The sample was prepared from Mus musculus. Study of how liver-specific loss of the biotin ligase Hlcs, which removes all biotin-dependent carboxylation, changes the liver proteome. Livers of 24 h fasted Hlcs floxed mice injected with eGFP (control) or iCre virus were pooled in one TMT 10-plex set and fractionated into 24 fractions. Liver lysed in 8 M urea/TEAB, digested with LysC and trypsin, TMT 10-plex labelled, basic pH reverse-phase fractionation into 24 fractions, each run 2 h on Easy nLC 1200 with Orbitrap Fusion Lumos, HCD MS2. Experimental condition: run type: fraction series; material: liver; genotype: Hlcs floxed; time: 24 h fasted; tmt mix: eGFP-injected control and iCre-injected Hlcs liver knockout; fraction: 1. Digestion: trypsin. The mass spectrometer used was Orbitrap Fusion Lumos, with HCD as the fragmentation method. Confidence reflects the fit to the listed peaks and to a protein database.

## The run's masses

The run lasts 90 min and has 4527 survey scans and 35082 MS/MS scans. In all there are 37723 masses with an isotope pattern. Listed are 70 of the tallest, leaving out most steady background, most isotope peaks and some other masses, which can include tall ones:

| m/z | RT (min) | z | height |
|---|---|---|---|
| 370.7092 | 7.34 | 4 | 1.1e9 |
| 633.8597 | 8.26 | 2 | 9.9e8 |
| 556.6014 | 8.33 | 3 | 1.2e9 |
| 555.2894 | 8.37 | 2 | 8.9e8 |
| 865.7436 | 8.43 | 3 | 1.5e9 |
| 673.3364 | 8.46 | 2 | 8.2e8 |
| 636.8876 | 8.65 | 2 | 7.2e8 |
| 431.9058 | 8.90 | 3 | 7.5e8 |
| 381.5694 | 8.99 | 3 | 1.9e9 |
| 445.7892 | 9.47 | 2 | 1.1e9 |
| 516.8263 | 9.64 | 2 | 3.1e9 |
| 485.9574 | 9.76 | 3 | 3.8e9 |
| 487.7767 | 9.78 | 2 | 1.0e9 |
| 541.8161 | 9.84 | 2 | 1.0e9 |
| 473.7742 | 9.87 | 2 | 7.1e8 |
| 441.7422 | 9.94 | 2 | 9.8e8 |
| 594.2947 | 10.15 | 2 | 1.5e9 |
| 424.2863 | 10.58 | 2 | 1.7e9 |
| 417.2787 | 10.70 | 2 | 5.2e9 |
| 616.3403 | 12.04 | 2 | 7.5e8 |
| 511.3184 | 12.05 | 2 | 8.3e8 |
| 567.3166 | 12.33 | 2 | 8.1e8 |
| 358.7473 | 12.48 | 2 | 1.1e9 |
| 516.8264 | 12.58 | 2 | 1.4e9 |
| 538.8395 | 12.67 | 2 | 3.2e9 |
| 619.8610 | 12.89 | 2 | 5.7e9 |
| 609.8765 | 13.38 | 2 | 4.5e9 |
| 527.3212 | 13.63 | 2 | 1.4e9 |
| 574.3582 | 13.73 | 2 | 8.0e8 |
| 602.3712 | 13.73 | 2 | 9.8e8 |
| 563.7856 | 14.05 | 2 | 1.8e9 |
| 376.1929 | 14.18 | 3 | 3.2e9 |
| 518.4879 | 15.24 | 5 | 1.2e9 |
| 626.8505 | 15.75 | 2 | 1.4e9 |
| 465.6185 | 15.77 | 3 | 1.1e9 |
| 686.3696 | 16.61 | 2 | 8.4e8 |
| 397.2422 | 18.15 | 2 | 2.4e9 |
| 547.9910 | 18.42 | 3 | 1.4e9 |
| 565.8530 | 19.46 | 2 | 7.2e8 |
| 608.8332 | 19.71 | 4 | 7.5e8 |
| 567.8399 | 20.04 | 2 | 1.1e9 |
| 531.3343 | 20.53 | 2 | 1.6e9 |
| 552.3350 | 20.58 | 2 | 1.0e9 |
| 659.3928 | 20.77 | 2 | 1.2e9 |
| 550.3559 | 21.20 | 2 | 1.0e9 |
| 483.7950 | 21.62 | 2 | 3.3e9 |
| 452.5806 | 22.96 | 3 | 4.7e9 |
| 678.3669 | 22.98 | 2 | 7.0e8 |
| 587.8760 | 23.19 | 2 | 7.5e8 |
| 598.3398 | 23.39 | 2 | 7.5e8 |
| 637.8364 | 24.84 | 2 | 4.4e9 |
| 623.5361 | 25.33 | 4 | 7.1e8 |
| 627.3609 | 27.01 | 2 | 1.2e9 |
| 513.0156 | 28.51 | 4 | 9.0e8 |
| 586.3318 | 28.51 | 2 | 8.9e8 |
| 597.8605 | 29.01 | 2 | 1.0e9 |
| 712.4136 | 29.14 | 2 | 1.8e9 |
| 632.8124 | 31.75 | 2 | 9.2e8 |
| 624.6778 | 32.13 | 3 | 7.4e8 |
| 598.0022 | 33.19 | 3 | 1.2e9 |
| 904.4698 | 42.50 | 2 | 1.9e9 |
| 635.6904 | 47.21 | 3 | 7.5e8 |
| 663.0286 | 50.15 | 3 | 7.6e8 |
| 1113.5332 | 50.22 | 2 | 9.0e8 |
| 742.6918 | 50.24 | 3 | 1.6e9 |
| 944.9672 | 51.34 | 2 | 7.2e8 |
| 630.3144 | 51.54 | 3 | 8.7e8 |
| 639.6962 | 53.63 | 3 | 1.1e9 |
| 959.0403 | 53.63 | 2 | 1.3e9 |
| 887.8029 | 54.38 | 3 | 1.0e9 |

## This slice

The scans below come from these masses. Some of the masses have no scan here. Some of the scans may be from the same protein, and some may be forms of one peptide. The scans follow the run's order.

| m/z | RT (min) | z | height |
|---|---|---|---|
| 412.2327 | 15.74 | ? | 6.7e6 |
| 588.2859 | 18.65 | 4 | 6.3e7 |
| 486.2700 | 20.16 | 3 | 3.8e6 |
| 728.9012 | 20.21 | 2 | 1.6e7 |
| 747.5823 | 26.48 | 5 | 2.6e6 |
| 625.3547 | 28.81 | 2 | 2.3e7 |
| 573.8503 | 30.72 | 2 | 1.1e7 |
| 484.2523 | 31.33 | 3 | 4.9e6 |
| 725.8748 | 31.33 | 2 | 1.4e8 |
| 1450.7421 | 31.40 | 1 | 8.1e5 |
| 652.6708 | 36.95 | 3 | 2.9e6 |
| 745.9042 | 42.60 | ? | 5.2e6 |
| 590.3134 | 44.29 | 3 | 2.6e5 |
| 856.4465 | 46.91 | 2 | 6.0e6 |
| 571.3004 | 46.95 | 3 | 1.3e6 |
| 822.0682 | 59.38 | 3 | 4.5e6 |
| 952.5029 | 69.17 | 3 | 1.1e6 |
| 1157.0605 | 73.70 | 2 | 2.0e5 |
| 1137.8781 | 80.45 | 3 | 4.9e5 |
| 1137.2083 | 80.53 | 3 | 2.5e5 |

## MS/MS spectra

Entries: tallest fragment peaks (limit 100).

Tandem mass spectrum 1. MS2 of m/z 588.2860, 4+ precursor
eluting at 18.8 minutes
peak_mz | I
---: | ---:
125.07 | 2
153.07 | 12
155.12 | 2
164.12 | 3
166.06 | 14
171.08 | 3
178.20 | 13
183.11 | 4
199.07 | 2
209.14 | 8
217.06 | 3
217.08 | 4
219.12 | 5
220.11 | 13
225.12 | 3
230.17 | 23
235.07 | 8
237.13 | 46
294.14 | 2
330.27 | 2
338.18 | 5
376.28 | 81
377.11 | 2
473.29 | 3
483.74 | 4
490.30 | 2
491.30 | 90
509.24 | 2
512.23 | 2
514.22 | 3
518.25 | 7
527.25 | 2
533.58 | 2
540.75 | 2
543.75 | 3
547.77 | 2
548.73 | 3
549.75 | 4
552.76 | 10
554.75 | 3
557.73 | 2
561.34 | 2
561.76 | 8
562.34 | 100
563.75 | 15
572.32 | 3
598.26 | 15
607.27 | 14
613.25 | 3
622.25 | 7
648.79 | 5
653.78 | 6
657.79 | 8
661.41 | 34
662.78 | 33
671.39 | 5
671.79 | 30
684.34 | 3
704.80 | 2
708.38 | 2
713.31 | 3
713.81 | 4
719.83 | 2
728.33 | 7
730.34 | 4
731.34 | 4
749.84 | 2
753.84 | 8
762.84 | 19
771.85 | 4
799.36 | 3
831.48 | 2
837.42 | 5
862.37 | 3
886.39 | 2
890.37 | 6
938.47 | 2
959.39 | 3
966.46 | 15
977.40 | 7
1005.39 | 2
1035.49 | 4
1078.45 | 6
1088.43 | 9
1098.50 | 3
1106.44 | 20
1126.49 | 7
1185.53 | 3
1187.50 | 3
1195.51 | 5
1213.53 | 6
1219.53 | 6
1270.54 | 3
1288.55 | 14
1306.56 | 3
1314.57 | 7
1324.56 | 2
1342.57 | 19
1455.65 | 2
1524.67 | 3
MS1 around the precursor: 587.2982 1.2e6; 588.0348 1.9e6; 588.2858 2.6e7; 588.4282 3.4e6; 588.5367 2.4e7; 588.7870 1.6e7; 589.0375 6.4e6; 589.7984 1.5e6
Sequences that fit:
1. VHTVRDEEC(cam)SELSM(ox)VADK(tmt) 0.99
Protein: Major urinary protein 17 (Mup17, B5X0G2)
Explained peaks: {"376.28": "y1", "491.30": "y2", "562.34": "y3", "661.41": "y4", "237.13": "b2", "338.18": "b3", "708.38": "b6", "837.42": "b7", "966.46": "b8", "483.74": "b8++", "1126.49": "b9", "563.75": "b9++", "1213.53": "b10", "607.27": "b10++", "1342.57": "b11", "671.79": "b11++", "1455.65": "b12", "728.33": "b12++", "771.85": "b13++", "473.29": "y2-H2O", "831.48": "y6-CH4SO", "554.75": "b9-H2O++", "1195.51": "b10-H2O", "598.26": "b10-H2O++", "1324.56": "b11-H2O", "662.78": "b11-H2O++", "1524.67": "b13-H2O", "762.84": "b13-H2O++", "886.39": "b15-NH3++", "209.14": "a2", "938.47": "a8", "1098.50": "a9", "1185.53": "a10", "1314.57": "a11", "199.07": "int. SE-H2O", "217.06": "int. SM(ox)-H2O", "217.08": "int. SE", "235.07": "int. SM(ox)", "377.11": "int. EC(cam)S", "230.17": "tag ion"}

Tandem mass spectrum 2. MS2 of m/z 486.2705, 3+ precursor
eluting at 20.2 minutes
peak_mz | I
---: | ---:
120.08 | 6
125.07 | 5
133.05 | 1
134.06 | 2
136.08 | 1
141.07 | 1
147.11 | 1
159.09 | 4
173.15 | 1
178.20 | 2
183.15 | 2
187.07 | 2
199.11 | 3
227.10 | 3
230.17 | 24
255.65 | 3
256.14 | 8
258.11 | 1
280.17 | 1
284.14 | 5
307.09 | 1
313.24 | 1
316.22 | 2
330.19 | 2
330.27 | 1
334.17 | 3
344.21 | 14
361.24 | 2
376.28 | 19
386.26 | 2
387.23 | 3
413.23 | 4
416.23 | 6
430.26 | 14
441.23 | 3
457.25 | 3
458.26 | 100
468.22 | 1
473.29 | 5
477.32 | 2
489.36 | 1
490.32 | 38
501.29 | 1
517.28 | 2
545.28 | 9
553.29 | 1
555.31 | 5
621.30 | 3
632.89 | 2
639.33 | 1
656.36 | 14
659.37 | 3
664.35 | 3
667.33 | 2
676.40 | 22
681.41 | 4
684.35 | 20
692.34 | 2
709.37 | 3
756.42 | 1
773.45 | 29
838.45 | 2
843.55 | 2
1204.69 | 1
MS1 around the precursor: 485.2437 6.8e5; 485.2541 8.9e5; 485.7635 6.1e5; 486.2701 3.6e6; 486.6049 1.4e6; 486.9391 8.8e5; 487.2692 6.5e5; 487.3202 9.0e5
Sequences that fit:
1. (tmt)-NNPEPWNK(tmt) 0.99
Protein: Cytochrome c oxidase subunit NDUFA4 (Ndufa4, Q62425)
Explained peaks: {"376.28": "y1", "490.32": "y2", "676.40": "y3", "773.45": "y4", "387.23": "y4++", "344.21": "b1", "458.26": "b2", "555.31": "b3", "684.35": "b4", "473.29": "y2-NH3", "659.37": "y3-NH3", "330.19": "y3-NH3++", "756.42": "y4-NH3", "441.23": "b2-NH3", "667.33": "b4-NH3", "316.22": "a1", "430.26": "a2", "656.36": "a4", "199.11": "int. PE-CO", "227.10": "int. PE", "256.14": "int. PW-CO", "284.14": "int. PW", "159.09": "imm W", "230.17": "tag ion"}

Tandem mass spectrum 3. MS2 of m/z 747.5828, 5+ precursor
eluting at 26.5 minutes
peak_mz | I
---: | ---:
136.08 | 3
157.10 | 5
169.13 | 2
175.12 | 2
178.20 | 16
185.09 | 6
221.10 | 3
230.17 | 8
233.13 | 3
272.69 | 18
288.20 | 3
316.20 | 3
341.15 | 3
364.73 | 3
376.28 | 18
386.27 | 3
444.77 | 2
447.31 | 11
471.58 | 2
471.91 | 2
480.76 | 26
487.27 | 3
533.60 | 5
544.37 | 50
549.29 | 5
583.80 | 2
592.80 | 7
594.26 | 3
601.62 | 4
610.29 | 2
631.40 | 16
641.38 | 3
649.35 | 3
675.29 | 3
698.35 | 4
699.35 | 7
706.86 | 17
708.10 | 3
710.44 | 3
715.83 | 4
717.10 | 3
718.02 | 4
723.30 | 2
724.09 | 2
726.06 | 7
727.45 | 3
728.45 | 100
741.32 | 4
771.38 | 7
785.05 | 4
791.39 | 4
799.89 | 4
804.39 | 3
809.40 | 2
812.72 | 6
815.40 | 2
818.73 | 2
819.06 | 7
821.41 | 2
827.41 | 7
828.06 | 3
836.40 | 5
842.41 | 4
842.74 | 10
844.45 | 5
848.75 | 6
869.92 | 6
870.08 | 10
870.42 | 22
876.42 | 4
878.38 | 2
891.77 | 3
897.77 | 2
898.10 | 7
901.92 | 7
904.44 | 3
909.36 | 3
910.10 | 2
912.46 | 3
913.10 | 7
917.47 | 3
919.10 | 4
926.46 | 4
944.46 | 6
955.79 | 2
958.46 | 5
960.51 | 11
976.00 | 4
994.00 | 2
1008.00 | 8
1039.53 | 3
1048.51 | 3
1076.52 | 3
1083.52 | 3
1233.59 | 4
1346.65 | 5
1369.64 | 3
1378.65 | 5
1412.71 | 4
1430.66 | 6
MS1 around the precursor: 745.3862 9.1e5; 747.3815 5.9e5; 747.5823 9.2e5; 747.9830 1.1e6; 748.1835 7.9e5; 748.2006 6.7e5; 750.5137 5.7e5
Sequences that fit:
1. (tmt)-RPFTNDHSLDEGM(ox)GLVHSNTATEHIPSPAK(tmt) isolated at M+1 0.98
Protein: Hydroxymethylglutaryl-CoA synthase, cytoplasmic (Hmgcs1, Q8JZK9)
Explained peaks: {"376.28": "y1", "447.31": "y2", "544.37": "y3", "272.69": "y3++", "631.40": "y4", "316.20": "y4++", "728.45": "y5", "364.73": "y5++", "386.27": "b1", "960.51": "b6", "480.76": "b6++", "549.29": "b7++", "592.80": "b8++", "649.35": "b9++", "1412.71": "b10", "706.86": "b10++", "471.58": "b10+++", "771.38": "b11++", "799.89": "b12++", "533.60": "b12+++", "901.92": "b14++", "601.62": "b14+++", "958.46": "b15++", "1008.00": "b16++", "1076.52": "b17++", "718.02": "b17+++", "785.05": "b19+++", "818.73": "b20+++", "842.41": "b21+++", "919.10": "b23+++", "710.44": "y5-H2O", "583.80": "b8-H2O++", "698.35": "b10-NH3++", "1369.64": "b23-NH3++", "157.10": "int. PS-CO", "185.09": "int. PS", "230.17": "tag ion", "471.91": "b10+++ iso1", "819.06": "b20+++ iso1", "842.74": "b21+++ iso1"}

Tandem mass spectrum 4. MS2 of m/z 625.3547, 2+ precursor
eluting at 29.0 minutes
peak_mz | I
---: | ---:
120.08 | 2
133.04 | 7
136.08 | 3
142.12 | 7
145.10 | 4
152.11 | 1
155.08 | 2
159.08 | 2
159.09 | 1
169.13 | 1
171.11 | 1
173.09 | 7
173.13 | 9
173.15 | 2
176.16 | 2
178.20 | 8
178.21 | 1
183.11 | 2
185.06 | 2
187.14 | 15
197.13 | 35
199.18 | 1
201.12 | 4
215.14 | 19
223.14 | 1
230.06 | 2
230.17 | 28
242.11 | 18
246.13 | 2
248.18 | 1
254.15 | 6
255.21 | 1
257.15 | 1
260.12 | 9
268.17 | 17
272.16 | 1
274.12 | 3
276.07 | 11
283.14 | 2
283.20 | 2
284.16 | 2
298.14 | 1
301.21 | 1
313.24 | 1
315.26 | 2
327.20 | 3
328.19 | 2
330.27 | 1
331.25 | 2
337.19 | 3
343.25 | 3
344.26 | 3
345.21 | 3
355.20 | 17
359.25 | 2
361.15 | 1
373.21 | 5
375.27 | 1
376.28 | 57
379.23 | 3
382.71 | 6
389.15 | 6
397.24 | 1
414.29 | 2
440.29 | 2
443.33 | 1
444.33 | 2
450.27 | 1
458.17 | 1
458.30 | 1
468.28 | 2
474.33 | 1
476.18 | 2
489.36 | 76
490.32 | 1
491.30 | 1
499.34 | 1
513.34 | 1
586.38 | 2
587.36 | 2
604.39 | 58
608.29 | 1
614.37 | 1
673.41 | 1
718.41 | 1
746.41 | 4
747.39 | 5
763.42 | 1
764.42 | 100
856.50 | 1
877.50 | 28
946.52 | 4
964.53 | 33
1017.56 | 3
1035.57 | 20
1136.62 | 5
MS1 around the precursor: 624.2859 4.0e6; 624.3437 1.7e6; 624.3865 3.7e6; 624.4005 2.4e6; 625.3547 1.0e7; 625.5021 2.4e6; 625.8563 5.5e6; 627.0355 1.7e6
Sequences that fit:
1. ITASLC(cam)DLK(tmt) 0.99
Protein: Hydroxymethylglutaryl-CoA synthase, cytoplasmic (Hmgcs1, Q8JZK9)
Explained peaks: {"376.28": "y1", "489.36": "y2", "604.39": "y3", "764.42": "y4", "382.71": "y4++", "877.50": "y5", "964.53": "y6", "1035.57": "y7", "1136.62": "y8", "215.14": "b2", "373.21": "b4", "359.25": "y1-NH3", "586.38": "y3-H2O", "587.36": "y3-NH3", "746.41": "y4-H2O", "747.39": "y4-NH3", "946.52": "y6-H2O", "1017.56": "y7-H2O", "197.13": "b2-H2O", "268.17": "b3-H2O", "355.20": "b4-H2O", "468.28": "b5-H2O", "187.14": "a2", "345.21": "a4", "145.10": "int. TA-CO", "155.08": "int. TA-H2O", "159.08": "int. AS", "173.09": "int. TA", "173.13": "int. SL-CO", "183.11": "int. SL-H2O", "201.12": "int. SL", "242.11": "int. TAS-H2O", "246.13": "int. LC(cam)-CO", "254.15": "int. ASL-H2O", "260.12": "int. TAS", "272.16": "int. ASL", "274.12": "int. LC(cam)", "276.07": "int. C(cam)D", "361.15": "int. SLC(cam)", "389.15": "int. LC(cam)D", "476.18": "int. SLC(cam)D", "133.04": "imm C(cam)", "230.17": "tag ion"}

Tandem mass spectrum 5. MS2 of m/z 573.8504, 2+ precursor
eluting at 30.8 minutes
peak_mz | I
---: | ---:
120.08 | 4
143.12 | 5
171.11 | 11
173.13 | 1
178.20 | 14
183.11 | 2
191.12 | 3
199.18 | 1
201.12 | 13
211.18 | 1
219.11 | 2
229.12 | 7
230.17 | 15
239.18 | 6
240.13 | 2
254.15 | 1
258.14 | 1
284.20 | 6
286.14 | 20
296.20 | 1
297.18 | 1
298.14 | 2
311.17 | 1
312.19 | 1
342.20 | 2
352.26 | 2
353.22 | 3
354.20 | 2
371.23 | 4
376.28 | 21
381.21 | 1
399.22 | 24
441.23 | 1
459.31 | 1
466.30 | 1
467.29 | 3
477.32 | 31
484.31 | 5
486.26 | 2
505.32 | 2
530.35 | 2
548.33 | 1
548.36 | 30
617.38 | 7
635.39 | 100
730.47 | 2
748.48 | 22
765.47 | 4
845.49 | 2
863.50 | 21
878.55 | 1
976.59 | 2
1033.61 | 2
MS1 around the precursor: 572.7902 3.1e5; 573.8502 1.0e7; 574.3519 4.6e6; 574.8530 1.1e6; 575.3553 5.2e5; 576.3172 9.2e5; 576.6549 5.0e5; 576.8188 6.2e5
Sequences that fit:
1. LGLDISATK(tmt) 0.99
Protein: Phenylalanine--tRNA ligase beta subunit (Farsb, Q9WUA2)
Explained peaks: {"376.28": "y1", "477.32": "y2", "548.36": "y3", "635.39": "y4", "748.48": "y5", "863.50": "y6", "976.59": "y7", "1033.61": "y8", "171.11": "b2", "284.20": "b3", "399.22": "b4", "459.31": "y2-H2O", "530.35": "y3-H2O", "617.38": "y4-H2O", "730.47": "y5-H2O", "845.49": "y6-H2O", "381.21": "b4-H2O", "143.12": "a2", "371.23": "a4", "173.13": "int. IS-CO", "183.11": "int. IS-H2O", "201.12": "int. IS", "229.12": "int. LD", "286.14": "int. GLD", "342.20": "int. LDI", "230.17": "tag ion"}

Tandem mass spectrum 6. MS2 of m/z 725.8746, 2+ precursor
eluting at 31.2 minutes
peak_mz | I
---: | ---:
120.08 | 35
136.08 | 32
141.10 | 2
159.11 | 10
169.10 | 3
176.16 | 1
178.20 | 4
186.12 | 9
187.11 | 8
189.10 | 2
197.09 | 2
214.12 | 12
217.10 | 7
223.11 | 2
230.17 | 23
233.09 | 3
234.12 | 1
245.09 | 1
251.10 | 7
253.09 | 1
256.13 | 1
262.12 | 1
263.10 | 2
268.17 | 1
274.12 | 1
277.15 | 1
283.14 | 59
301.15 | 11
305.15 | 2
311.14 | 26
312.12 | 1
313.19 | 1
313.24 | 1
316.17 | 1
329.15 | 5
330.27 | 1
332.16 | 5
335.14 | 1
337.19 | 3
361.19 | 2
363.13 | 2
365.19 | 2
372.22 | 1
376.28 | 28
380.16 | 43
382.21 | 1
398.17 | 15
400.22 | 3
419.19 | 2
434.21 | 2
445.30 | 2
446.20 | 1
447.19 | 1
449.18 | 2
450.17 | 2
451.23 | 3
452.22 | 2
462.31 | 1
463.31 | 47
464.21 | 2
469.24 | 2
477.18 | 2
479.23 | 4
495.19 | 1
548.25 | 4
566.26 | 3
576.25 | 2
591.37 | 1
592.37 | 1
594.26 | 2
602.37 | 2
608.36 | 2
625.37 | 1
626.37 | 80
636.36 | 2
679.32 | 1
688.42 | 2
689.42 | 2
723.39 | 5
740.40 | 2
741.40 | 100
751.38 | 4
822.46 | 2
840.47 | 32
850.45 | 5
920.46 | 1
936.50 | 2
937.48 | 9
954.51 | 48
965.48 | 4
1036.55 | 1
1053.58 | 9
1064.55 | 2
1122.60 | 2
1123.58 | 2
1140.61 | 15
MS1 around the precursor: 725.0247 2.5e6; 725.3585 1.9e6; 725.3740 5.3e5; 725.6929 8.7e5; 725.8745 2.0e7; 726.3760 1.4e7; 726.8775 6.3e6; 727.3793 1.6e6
Sequences that fit:
1. FYSVNVDYSK(tmt) 0.99
Protein: Cytochrome c oxidase subunit NDUFA4 (Ndufa4, Q62425)
Explained peaks: {"376.28": "y1", "463.31": "y2", "626.37": "y3", "741.40": "y4", "840.47": "y5", "954.51": "y6", "1053.58": "y7", "1140.61": "y8", "311.14": "b2", "398.17": "b3", "445.30": "y2-H2O", "608.36": "y3-H2O", "723.39": "y4-H2O", "822.46": "y5-H2O", "936.50": "y6-H2O", "937.48": "y6-NH3", "469.24": "y6-NH3++", "1036.55": "y7-NH3", "1122.60": "y8-H2O", "1123.58": "y8-NH3", "380.16": "b3-H2O", "479.23": "b4-H2O", "594.26": "b5-NH3", "283.14": "a2", "159.11": "int. SV-CO", "169.10": "int. SV-H2O", "186.12": "int. VN-CO", "187.11": "int. SV", "214.12": "int. VN", "223.11": "int. YS-CO", "233.09": "int. YS-H2O", "251.10": "int. YS", "301.15": "int. SVN", "313.19": "int. VNV", "329.15": "int. NVD", "400.22": "int. SVNV", "464.21": "int. YSVN", "120.08": "imm F", "136.08": "imm Y", "230.17": "tag ion"}

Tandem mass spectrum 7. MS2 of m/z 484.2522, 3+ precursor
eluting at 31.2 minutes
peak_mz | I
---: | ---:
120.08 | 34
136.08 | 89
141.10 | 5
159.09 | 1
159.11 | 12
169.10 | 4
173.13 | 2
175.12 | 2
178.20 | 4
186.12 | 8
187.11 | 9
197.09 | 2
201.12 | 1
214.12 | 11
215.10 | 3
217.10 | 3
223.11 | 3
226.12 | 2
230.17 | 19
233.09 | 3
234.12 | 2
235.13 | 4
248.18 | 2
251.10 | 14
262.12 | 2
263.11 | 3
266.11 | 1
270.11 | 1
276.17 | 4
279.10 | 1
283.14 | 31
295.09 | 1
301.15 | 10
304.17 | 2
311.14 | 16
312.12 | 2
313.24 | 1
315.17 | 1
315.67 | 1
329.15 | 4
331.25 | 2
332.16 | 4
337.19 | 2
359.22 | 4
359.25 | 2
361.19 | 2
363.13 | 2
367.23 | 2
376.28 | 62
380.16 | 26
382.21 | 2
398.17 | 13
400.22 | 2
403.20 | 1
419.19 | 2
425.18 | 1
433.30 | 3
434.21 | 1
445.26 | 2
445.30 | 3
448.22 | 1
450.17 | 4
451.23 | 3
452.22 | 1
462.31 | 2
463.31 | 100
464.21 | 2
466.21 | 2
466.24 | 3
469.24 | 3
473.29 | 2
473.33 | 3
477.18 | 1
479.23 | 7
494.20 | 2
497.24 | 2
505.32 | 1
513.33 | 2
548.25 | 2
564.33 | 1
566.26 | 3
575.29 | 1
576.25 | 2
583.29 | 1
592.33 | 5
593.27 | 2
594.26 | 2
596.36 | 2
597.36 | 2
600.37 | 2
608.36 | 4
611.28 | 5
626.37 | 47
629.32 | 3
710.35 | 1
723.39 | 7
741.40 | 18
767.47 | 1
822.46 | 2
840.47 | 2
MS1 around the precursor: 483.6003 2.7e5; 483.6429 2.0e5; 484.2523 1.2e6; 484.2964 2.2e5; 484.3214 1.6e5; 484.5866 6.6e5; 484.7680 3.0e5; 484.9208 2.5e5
Same neutral mass as scan 6, at another charge and at about the same time. Shared peaks include that scan's b2, b3, y1, y2, y3, y4 and y5.
Sequences that fit:
1. FYSVNVDYSK(tmt) 0.99
Protein: Cytochrome c oxidase subunit NDUFA4 (Ndufa4, Q62425)
Explained peaks: {"376.28": "y1", "463.31": "y2", "626.37": "y3", "741.40": "y4", "840.47": "y5", "311.14": "b2", "398.17": "b3", "497.24": "b4", "611.28": "b5", "710.35": "b6", "359.25": "y1-NH3", "445.30": "y2-H2O", "608.36": "y3-H2O", "723.39": "y4-H2O", "822.46": "y5-H2O", "469.24": "y6-NH3++", "380.16": "b3-H2O", "479.23": "b4-H2O", "593.27": "b5-H2O", "594.26": "b5-NH3", "283.14": "a2", "583.29": "a5", "159.11": "int. SV-CO", "169.10": "int. SV-H2O", "186.12": "int. VN-CO", "187.11": "int. SV", "214.12": "int. VN", "215.10": "int. VD", "223.11": "int. YS-CO", "233.09": "int. YS-H2O", "251.10": "int. YS", "279.10": "int. DY", "301.15": "int. SVN", "329.15": "int. NVD", "400.22": "int. SVNV", "464.21": "int. YSVN", "120.08": "imm F", "136.08": "imm Y", "230.17": "tag ion"}

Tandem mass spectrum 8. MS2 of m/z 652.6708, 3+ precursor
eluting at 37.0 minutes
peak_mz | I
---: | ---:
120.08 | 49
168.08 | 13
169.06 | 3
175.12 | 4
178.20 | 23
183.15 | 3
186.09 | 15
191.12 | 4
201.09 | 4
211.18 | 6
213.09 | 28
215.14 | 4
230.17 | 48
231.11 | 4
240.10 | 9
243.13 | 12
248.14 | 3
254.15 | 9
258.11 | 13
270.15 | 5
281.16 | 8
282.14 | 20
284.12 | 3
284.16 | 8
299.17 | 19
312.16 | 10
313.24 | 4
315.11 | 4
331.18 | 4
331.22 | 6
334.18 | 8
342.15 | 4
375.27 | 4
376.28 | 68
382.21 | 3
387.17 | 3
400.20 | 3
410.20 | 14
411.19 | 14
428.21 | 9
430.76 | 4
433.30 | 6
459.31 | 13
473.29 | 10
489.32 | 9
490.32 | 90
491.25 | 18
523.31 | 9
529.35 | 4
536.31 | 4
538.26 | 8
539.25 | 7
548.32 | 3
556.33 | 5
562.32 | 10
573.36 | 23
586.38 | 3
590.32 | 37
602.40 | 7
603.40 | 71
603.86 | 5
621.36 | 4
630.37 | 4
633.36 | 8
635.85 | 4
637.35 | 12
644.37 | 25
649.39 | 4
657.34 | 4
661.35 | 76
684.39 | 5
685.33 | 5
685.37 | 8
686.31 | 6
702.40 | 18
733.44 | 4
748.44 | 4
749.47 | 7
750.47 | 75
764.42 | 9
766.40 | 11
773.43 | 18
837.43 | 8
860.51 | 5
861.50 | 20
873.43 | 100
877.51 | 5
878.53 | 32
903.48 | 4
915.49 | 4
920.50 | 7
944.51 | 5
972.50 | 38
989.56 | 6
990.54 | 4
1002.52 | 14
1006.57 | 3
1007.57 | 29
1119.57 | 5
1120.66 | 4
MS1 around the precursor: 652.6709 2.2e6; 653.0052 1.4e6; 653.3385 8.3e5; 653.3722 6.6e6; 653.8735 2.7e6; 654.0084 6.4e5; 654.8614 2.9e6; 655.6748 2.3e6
Sequences that fit:
1. (tmt)-TC(cam)VAPDVFAENM(ox)K(tmt) 0.99
Protein: Hydroxymethylglutaryl-CoA synthase, cytoplasmic (Hmgcs1, Q8JZK9)
Explained peaks: {"376.28": "y1", "523.31": "y2", "637.35": "y3", "766.40": "y4", "837.43": "y5", "331.22": "b1", "491.25": "b2", "590.32": "b3", "661.35": "b4", "873.43": "b6", "972.50": "b7", "1119.57": "b8", "459.31": "y2-CH4SO", "573.36": "y3-CH4SO", "702.40": "y4-CH4SO", "773.43": "y5-CH4SO", "920.50": "y6-CH4SO", "562.32": "a3", "633.36": "a4", "944.51": "a7", "284.12": "int. APD", "312.16": "int. PDV", "120.08": "imm F", "230.17": "tag ion"}

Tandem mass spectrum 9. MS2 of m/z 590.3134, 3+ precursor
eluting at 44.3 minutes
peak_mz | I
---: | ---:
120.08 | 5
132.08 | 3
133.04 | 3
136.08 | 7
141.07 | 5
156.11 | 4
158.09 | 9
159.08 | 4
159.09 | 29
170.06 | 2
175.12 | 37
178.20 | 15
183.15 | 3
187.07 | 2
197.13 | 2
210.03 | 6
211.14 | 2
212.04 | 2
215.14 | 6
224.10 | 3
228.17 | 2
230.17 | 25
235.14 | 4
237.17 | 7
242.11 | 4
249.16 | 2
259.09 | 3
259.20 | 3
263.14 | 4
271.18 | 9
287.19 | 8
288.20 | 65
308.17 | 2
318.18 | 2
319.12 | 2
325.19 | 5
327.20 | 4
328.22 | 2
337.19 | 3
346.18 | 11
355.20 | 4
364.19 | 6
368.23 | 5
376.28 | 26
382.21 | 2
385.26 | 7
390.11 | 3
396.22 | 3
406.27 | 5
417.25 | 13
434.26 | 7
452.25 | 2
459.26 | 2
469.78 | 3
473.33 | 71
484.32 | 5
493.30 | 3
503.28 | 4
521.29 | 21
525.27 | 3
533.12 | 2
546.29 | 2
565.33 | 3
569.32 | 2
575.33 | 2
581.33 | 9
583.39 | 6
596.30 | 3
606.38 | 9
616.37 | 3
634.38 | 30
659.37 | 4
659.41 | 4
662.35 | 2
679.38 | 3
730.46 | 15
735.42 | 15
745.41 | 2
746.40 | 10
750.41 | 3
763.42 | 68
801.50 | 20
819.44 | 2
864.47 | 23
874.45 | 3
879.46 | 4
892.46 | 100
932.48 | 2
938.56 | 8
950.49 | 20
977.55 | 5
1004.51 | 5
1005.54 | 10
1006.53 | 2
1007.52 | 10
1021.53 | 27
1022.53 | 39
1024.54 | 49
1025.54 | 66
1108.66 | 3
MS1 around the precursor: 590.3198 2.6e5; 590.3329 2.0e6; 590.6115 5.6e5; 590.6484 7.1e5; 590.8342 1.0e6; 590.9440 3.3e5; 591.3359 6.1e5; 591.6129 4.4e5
Sequences that fit:
1. PGSLPLNAEAC(cam)WPK(tmt) 0.99
Protein: Hydroxymethylglutaryl-CoA synthase, cytoplasmic (Hmgcs1, Q8JZK9)
Explained peaks: {"376.28": "y1", "473.33": "y2", "237.17": "y2++", "659.41": "y3", "819.44": "y4", "242.11": "b3", "355.20": "b4", "452.25": "b5", "565.33": "b6", "679.38": "b7", "750.41": "b8", "879.46": "b9", "950.49": "b10", "224.10": "b3-H2O", "337.19": "b4-H2O", "662.35": "b7-NH3", "932.48": "b10-H2O", "327.20": "a4", "133.04": "imm C(cam)", "159.09": "imm W", "230.17": "tag ion"}

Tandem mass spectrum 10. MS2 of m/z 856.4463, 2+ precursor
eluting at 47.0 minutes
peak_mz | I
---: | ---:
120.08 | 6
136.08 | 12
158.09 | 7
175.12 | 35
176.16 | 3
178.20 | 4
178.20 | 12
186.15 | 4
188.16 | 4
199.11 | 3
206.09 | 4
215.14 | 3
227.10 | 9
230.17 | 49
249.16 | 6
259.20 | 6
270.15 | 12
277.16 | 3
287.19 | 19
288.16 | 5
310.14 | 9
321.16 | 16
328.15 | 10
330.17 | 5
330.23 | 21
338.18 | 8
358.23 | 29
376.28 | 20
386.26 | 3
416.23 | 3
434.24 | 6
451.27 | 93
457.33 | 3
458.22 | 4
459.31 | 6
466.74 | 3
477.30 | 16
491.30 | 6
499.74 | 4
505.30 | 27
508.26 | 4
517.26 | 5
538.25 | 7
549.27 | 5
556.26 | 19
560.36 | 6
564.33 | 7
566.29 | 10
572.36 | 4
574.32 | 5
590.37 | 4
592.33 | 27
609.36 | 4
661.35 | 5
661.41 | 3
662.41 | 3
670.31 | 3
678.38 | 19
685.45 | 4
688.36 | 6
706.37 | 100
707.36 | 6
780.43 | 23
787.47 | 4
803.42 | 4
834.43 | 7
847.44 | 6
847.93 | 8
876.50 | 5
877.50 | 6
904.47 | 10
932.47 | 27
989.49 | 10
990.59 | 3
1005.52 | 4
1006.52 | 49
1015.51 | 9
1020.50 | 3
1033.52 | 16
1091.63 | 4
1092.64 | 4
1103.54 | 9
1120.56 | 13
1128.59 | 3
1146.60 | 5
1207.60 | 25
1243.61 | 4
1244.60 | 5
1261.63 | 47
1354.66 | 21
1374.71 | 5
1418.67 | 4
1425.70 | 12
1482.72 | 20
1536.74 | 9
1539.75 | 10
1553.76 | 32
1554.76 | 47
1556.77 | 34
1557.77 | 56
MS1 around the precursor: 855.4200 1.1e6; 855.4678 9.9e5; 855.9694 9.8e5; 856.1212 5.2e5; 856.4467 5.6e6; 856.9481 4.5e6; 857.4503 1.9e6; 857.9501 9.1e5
Sequences that fit:
1. (tmt)-GAFSNPETLDLYR 0.99
Protein: Acetoacetyl-CoA synthetase (Aacs, Q9D2R0)
Explained peaks: {"175.12": "y1", "338.18": "y2", "451.27": "y3", "566.29": "y4", "780.43": "y6", "1006.52": "y8", "1120.56": "y9", "1207.60": "y10", "1354.66": "y11", "1425.70": "y12", "287.19": "b1", "358.23": "b2", "505.30": "b3", "592.33": "b4", "706.37": "b5", "803.42": "b6", "932.47": "b7", "1033.52": "b8", "1146.60": "b9", "1261.63": "b10", "1374.71": "b11", "158.09": "y1-NH3", "321.16": "y2-NH3", "434.24": "y3-NH3", "549.27": "y4-NH3", "989.49": "y8-NH3", "1103.54": "y9-NH3", "574.32": "b4-H2O", "688.36": "b5-H2O", "1015.51": "b8-H2O", "1128.59": "b9-H2O", "1243.61": "b10-H2O", "1244.60": "b10-NH3", "259.20": "a1", "330.23": "a2", "477.30": "a3", "564.33": "a4", "678.38": "a5", "904.47": "a7", "1005.52": "a8", "847.44": "precursor-H2O++", "847.93": "precursor-NH3++", "199.11": "int. PE-CO", "215.14": "int. TL", "227.10": "int. PE", "249.16": "int. LY-CO", "277.16": "int. LY", "310.14": "int. PET-H2O", "328.15": "int. PET", "330.17": "int. TLD", "556.26": "int. PETLD", "120.08": "imm F", "136.08": "imm Y", "230.17": "tag ion"}

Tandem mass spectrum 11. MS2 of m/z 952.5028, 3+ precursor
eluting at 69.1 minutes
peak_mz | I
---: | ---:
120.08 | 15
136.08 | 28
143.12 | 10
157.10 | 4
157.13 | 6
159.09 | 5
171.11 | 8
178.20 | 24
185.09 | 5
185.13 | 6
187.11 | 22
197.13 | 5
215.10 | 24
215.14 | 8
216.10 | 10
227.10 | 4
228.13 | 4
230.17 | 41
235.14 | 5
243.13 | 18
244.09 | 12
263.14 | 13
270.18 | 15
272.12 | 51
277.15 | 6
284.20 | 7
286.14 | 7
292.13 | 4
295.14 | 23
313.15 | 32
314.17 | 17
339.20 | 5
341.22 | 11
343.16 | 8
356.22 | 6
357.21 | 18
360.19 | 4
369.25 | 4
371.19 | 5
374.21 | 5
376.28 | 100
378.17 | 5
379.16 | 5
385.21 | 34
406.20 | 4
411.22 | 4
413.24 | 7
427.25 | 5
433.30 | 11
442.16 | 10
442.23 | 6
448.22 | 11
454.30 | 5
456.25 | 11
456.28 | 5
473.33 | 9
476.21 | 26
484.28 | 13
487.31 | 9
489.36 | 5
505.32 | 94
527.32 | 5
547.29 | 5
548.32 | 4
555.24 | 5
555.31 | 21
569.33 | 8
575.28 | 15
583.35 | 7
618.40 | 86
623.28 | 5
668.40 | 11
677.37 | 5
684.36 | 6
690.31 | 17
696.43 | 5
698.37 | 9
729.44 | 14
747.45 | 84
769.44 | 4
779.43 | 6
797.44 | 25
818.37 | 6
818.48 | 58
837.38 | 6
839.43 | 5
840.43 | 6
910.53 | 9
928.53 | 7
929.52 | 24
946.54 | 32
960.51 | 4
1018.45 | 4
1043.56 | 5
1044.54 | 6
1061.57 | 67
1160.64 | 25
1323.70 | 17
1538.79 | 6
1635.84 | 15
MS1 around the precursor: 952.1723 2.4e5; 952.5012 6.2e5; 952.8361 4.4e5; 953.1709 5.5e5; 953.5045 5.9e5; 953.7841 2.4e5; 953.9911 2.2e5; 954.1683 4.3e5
Sequences that fit:
1. DVGIVALEIYFPSQYVDQAELEK(tmt) 0.99
Protein: Hydroxymethylglutaryl-CoA synthase, cytoplasmic (Hmgcs1, Q8JZK9)
Explained peaks: {"376.28": "y1", "505.32": "y2", "618.40": "y3", "747.45": "y4", "818.48": "y5", "946.54": "y6", "1061.57": "y7", "1160.64": "y8", "1323.70": "y9", "1538.79": "y11", "1635.84": "y12", "215.10": "b2", "272.12": "b3", "385.21": "b4", "484.28": "b5", "555.31": "b6", "668.40": "b7", "797.44": "b8", "910.53": "b9", "487.31": "y2-H2O", "729.44": "y4-H2O", "928.53": "y6-H2O", "929.52": "y6-NH3", "1043.56": "y7-H2O", "1044.54": "y7-NH3", "779.43": "b8-H2O", "187.11": "a2", "357.21": "a4", "456.28": "a5", "527.32": "a6", "769.44": "a8", "143.12": "int. GI-CO", "157.10": "int. VG", "157.13": "int. AL-CO", "171.11": "int. GI", "185.09": "int. PS", "185.13": "int. AL", "215.14": "int. LE-CO", "216.10": "int. SQ", "235.14": "int. YV-CO", "243.13": "int. LE", "244.09": "int. DQ", "263.14": "int. YV", "270.18": "int. VGI", "277.15": "int. IY", "284.20": "int. IVA", "292.13": "int. QY", "295.14": "int. PSQ-H2O", "313.15": "int. PSQ", "314.17": "int. ALE", "341.22": "int. GIVA", "343.16": "int. VDQ", "356.22": "int. LEI", "369.25": "int. VGIV", "378.17": "int. YVD", "379.16": "int. SQY", "406.20": "int. EIY", "413.24": "int. VALE", "427.25": "int. ALEI", "442.23": "int. QAEL", "476.21": "int. PSQY", "575.28": "int. PSQYV", "690.31": "int. PSQYVD", "120.08": "imm F", "136.08": "imm Y", "230.17": "tag ion"}

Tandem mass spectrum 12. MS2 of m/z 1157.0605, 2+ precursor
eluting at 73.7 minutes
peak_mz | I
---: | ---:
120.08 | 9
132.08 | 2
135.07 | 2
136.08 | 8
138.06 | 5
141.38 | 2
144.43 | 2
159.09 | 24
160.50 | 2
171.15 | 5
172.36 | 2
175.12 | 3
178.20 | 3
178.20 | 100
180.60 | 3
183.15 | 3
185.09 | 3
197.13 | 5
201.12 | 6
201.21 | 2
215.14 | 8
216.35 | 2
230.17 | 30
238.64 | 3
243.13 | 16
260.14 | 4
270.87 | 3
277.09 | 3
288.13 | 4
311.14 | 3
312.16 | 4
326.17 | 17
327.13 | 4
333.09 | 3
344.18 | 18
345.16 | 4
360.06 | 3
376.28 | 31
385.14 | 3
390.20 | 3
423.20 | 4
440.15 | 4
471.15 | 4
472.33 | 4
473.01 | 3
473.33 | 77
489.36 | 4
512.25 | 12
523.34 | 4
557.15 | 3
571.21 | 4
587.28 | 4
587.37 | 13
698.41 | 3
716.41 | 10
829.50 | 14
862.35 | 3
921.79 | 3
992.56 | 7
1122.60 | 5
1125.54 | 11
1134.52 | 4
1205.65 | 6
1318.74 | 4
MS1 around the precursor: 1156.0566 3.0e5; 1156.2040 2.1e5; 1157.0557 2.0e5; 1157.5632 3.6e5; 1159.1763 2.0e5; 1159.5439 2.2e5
Sequences that fit: none found

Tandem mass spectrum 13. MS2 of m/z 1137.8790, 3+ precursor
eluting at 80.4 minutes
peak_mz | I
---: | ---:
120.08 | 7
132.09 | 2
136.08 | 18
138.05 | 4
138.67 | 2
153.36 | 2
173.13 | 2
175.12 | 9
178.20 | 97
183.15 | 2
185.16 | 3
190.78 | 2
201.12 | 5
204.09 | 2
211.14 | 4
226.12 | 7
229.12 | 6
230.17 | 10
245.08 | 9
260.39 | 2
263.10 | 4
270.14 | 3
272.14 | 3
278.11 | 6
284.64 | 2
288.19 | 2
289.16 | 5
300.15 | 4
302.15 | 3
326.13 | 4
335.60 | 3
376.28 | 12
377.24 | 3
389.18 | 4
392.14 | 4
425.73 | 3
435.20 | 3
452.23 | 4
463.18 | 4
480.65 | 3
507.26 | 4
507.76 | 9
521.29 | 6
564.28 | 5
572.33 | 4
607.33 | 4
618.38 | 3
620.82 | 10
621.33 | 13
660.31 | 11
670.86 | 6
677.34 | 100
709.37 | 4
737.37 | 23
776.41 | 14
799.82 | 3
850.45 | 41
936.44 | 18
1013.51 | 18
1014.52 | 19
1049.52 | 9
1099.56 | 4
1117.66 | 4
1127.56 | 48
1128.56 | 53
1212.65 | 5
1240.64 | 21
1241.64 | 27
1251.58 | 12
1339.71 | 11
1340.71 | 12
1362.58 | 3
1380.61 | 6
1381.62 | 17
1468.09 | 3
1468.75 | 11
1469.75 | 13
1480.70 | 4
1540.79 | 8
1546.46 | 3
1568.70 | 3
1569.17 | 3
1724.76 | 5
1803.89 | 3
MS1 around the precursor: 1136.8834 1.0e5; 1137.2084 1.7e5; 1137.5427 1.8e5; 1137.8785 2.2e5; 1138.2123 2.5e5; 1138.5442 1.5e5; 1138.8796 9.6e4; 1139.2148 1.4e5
Sequences that fit:
1. (tmt)-FGSSEIYNIVEAFDEVEDSLC(cam)VPQYNR isolated at M+2 0.99
Protein: Acetoacetyl-CoA synthetase (Aacs, Q9D2R0)
Explained peaks: {"175.12": "y1", "289.16": "y2", "452.23": "y3", "677.34": "y5", "776.41": "y6", "936.44": "y7", "1049.52": "y8", "1251.58": "y10", "1380.61": "y11", "377.24": "b1", "521.29": "b3", "737.37": "b5", "850.45": "b6", "1013.51": "b7", "1127.56": "b8", "1240.64": "b9", "1339.71": "b10", "1468.75": "b11", "272.14": "y2-NH3", "435.20": "y3-NH3", "660.31": "y5-NH3", "709.37": "a5", "1099.56": "a8", "1212.65": "a9", "173.13": "int. SL-CO", "201.12": "int. SL", "226.12": "int. PQ", "229.12": "int. VE", "245.08": "int. DE", "263.10": "int. FD", "278.11": "int. YN", "300.15": "int. VEA", "389.18": "int. PQY", "392.14": "int. FDE", "463.18": "int. EAFD", "120.08": "imm F", "136.08": "imm Y", "230.17": "tag ion", "1014.52": "b7 iso1", "1128.56": "b8 iso1", "1241.64": "b9 iso1", "1340.71": "b10 iso1", "1381.62": "y11 iso1", "1469.75": "b11 iso1"}

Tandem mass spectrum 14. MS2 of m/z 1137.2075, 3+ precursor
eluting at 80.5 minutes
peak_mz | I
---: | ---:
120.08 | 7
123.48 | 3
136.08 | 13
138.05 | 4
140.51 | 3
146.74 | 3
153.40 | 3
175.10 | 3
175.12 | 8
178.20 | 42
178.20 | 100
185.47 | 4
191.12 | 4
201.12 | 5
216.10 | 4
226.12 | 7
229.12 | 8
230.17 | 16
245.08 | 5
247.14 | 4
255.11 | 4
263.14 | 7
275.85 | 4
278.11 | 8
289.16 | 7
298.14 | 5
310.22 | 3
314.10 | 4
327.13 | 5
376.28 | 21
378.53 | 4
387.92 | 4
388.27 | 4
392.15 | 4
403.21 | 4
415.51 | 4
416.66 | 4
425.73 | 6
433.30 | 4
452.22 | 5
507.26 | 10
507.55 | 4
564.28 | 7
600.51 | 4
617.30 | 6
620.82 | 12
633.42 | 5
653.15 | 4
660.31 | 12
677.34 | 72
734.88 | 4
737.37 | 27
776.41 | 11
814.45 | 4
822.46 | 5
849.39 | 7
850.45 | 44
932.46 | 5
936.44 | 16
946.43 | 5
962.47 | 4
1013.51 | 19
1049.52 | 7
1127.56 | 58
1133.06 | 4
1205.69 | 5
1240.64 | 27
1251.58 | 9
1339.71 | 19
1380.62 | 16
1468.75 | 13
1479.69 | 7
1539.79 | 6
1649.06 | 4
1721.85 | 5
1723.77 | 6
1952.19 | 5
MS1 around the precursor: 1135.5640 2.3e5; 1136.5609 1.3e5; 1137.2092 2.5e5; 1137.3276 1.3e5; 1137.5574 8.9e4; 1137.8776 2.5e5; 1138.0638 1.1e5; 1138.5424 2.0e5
Sequences that fit:
1. (tmt)-FGSSEIYNIVEAFDEVEDSLC(cam)VPQYNR 0.99
Protein: Acetoacetyl-CoA synthetase (Aacs, Q9D2R0)
Explained peaks: {"175.12": "y1", "289.16": "y2", "452.22": "y3", "677.34": "y5", "776.41": "y6", "936.44": "y7", "1049.52": "y8", "1251.58": "y10", "1380.62": "y11", "1479.69": "y12", "1723.77": "y14", "737.37": "b5", "850.45": "b6", "1013.51": "b7", "1127.56": "b8", "1240.64": "b9", "1339.71": "b10", "1468.75": "b11", "1539.79": "b12", "660.31": "y5-NH3", "822.46": "a6", "201.12": "int. SL", "226.12": "int. PQ", "229.12": "int. VE", "245.08": "int. DE", "278.11": "int. YN", "392.15": "int. FDE", "120.08": "imm F", "136.08": "imm Y", "230.17": "tag ion"}

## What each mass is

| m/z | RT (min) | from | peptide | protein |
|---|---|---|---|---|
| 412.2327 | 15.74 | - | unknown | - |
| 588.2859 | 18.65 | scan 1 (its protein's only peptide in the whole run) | VHTVRDEEC(cam)SELSM(ox)VADK(tmt) | Mup17 (rests on one peptide) |
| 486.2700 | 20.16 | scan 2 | (tmt)-NNPEPWNK(tmt) | Ndufa4 |
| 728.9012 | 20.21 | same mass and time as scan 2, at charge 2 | (tmt)-NNPEPWNK(tmt) | Ndufa4 |
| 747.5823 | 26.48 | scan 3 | (tmt)-RPFTNDHSLDEGM(ox)GLVHSNTATEHIPSPAK(tmt) isolated at M+1 | Hmgcs1 |
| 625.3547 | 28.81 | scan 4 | ITASLC(cam)DLK(tmt) | Hmgcs1 |
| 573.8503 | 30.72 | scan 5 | LGLDISATK(tmt) | Farsb |
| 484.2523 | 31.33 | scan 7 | FYSVNVDYSK(tmt) | Ndufa4 |
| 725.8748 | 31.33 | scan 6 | FYSVNVDYSK(tmt) | Ndufa4 |
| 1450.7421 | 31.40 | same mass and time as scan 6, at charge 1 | FYSVNVDYSK(tmt) | Ndufa4 |
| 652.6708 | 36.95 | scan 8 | (tmt)-TC(cam)VAPDVFAENM(ox)K(tmt) | Hmgcs1 |
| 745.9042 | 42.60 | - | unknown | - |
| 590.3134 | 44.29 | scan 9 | PGSLPLNAEAC(cam)WPK(tmt) | Hmgcs1 |
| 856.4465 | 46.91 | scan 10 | (tmt)-GAFSNPETLDLYR | Aacs |
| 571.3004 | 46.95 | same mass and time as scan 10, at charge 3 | (tmt)-GAFSNPETLDLYR | Aacs |
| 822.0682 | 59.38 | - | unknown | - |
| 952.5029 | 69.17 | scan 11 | DVGIVALEIYFPSQYVDQAELEK(tmt) | Hmgcs1 |
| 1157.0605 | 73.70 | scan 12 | unknown | - |
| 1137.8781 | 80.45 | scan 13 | (tmt)-FGSSEIYNIVEAFDEVEDSLC(cam)VPQYNR isolated at M+2 | Aacs |
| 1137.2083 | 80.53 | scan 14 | (tmt)-FGSSEIYNIVEAFDEVEDSLC(cam)VPQYNR | Aacs |

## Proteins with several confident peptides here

- Scans 2, 6 and 7: 2 peptides of Cytochrome c oxidase subunit NDUFA4 (Ndufa4, Q62425). These scans cover residues 49-56 and 65-74 of its 82 residues.
- Scans 3, 4, 8, 9 and 11: 5 peptides of Hydroxymethylglutaryl-CoA synthase, cytoplasmic (Hmgcs1, Q8JZK9). These scans cover residues 2-38, 401-409, 416-428 and 469-498 of its 520 residues.
- Scans 10, 13 and 14: 2 peptides of Acetoacetyl-CoA synthetase (Aacs, Q9D2R0). These scans cover residues 551-577 and 652-664 of its 672 residues.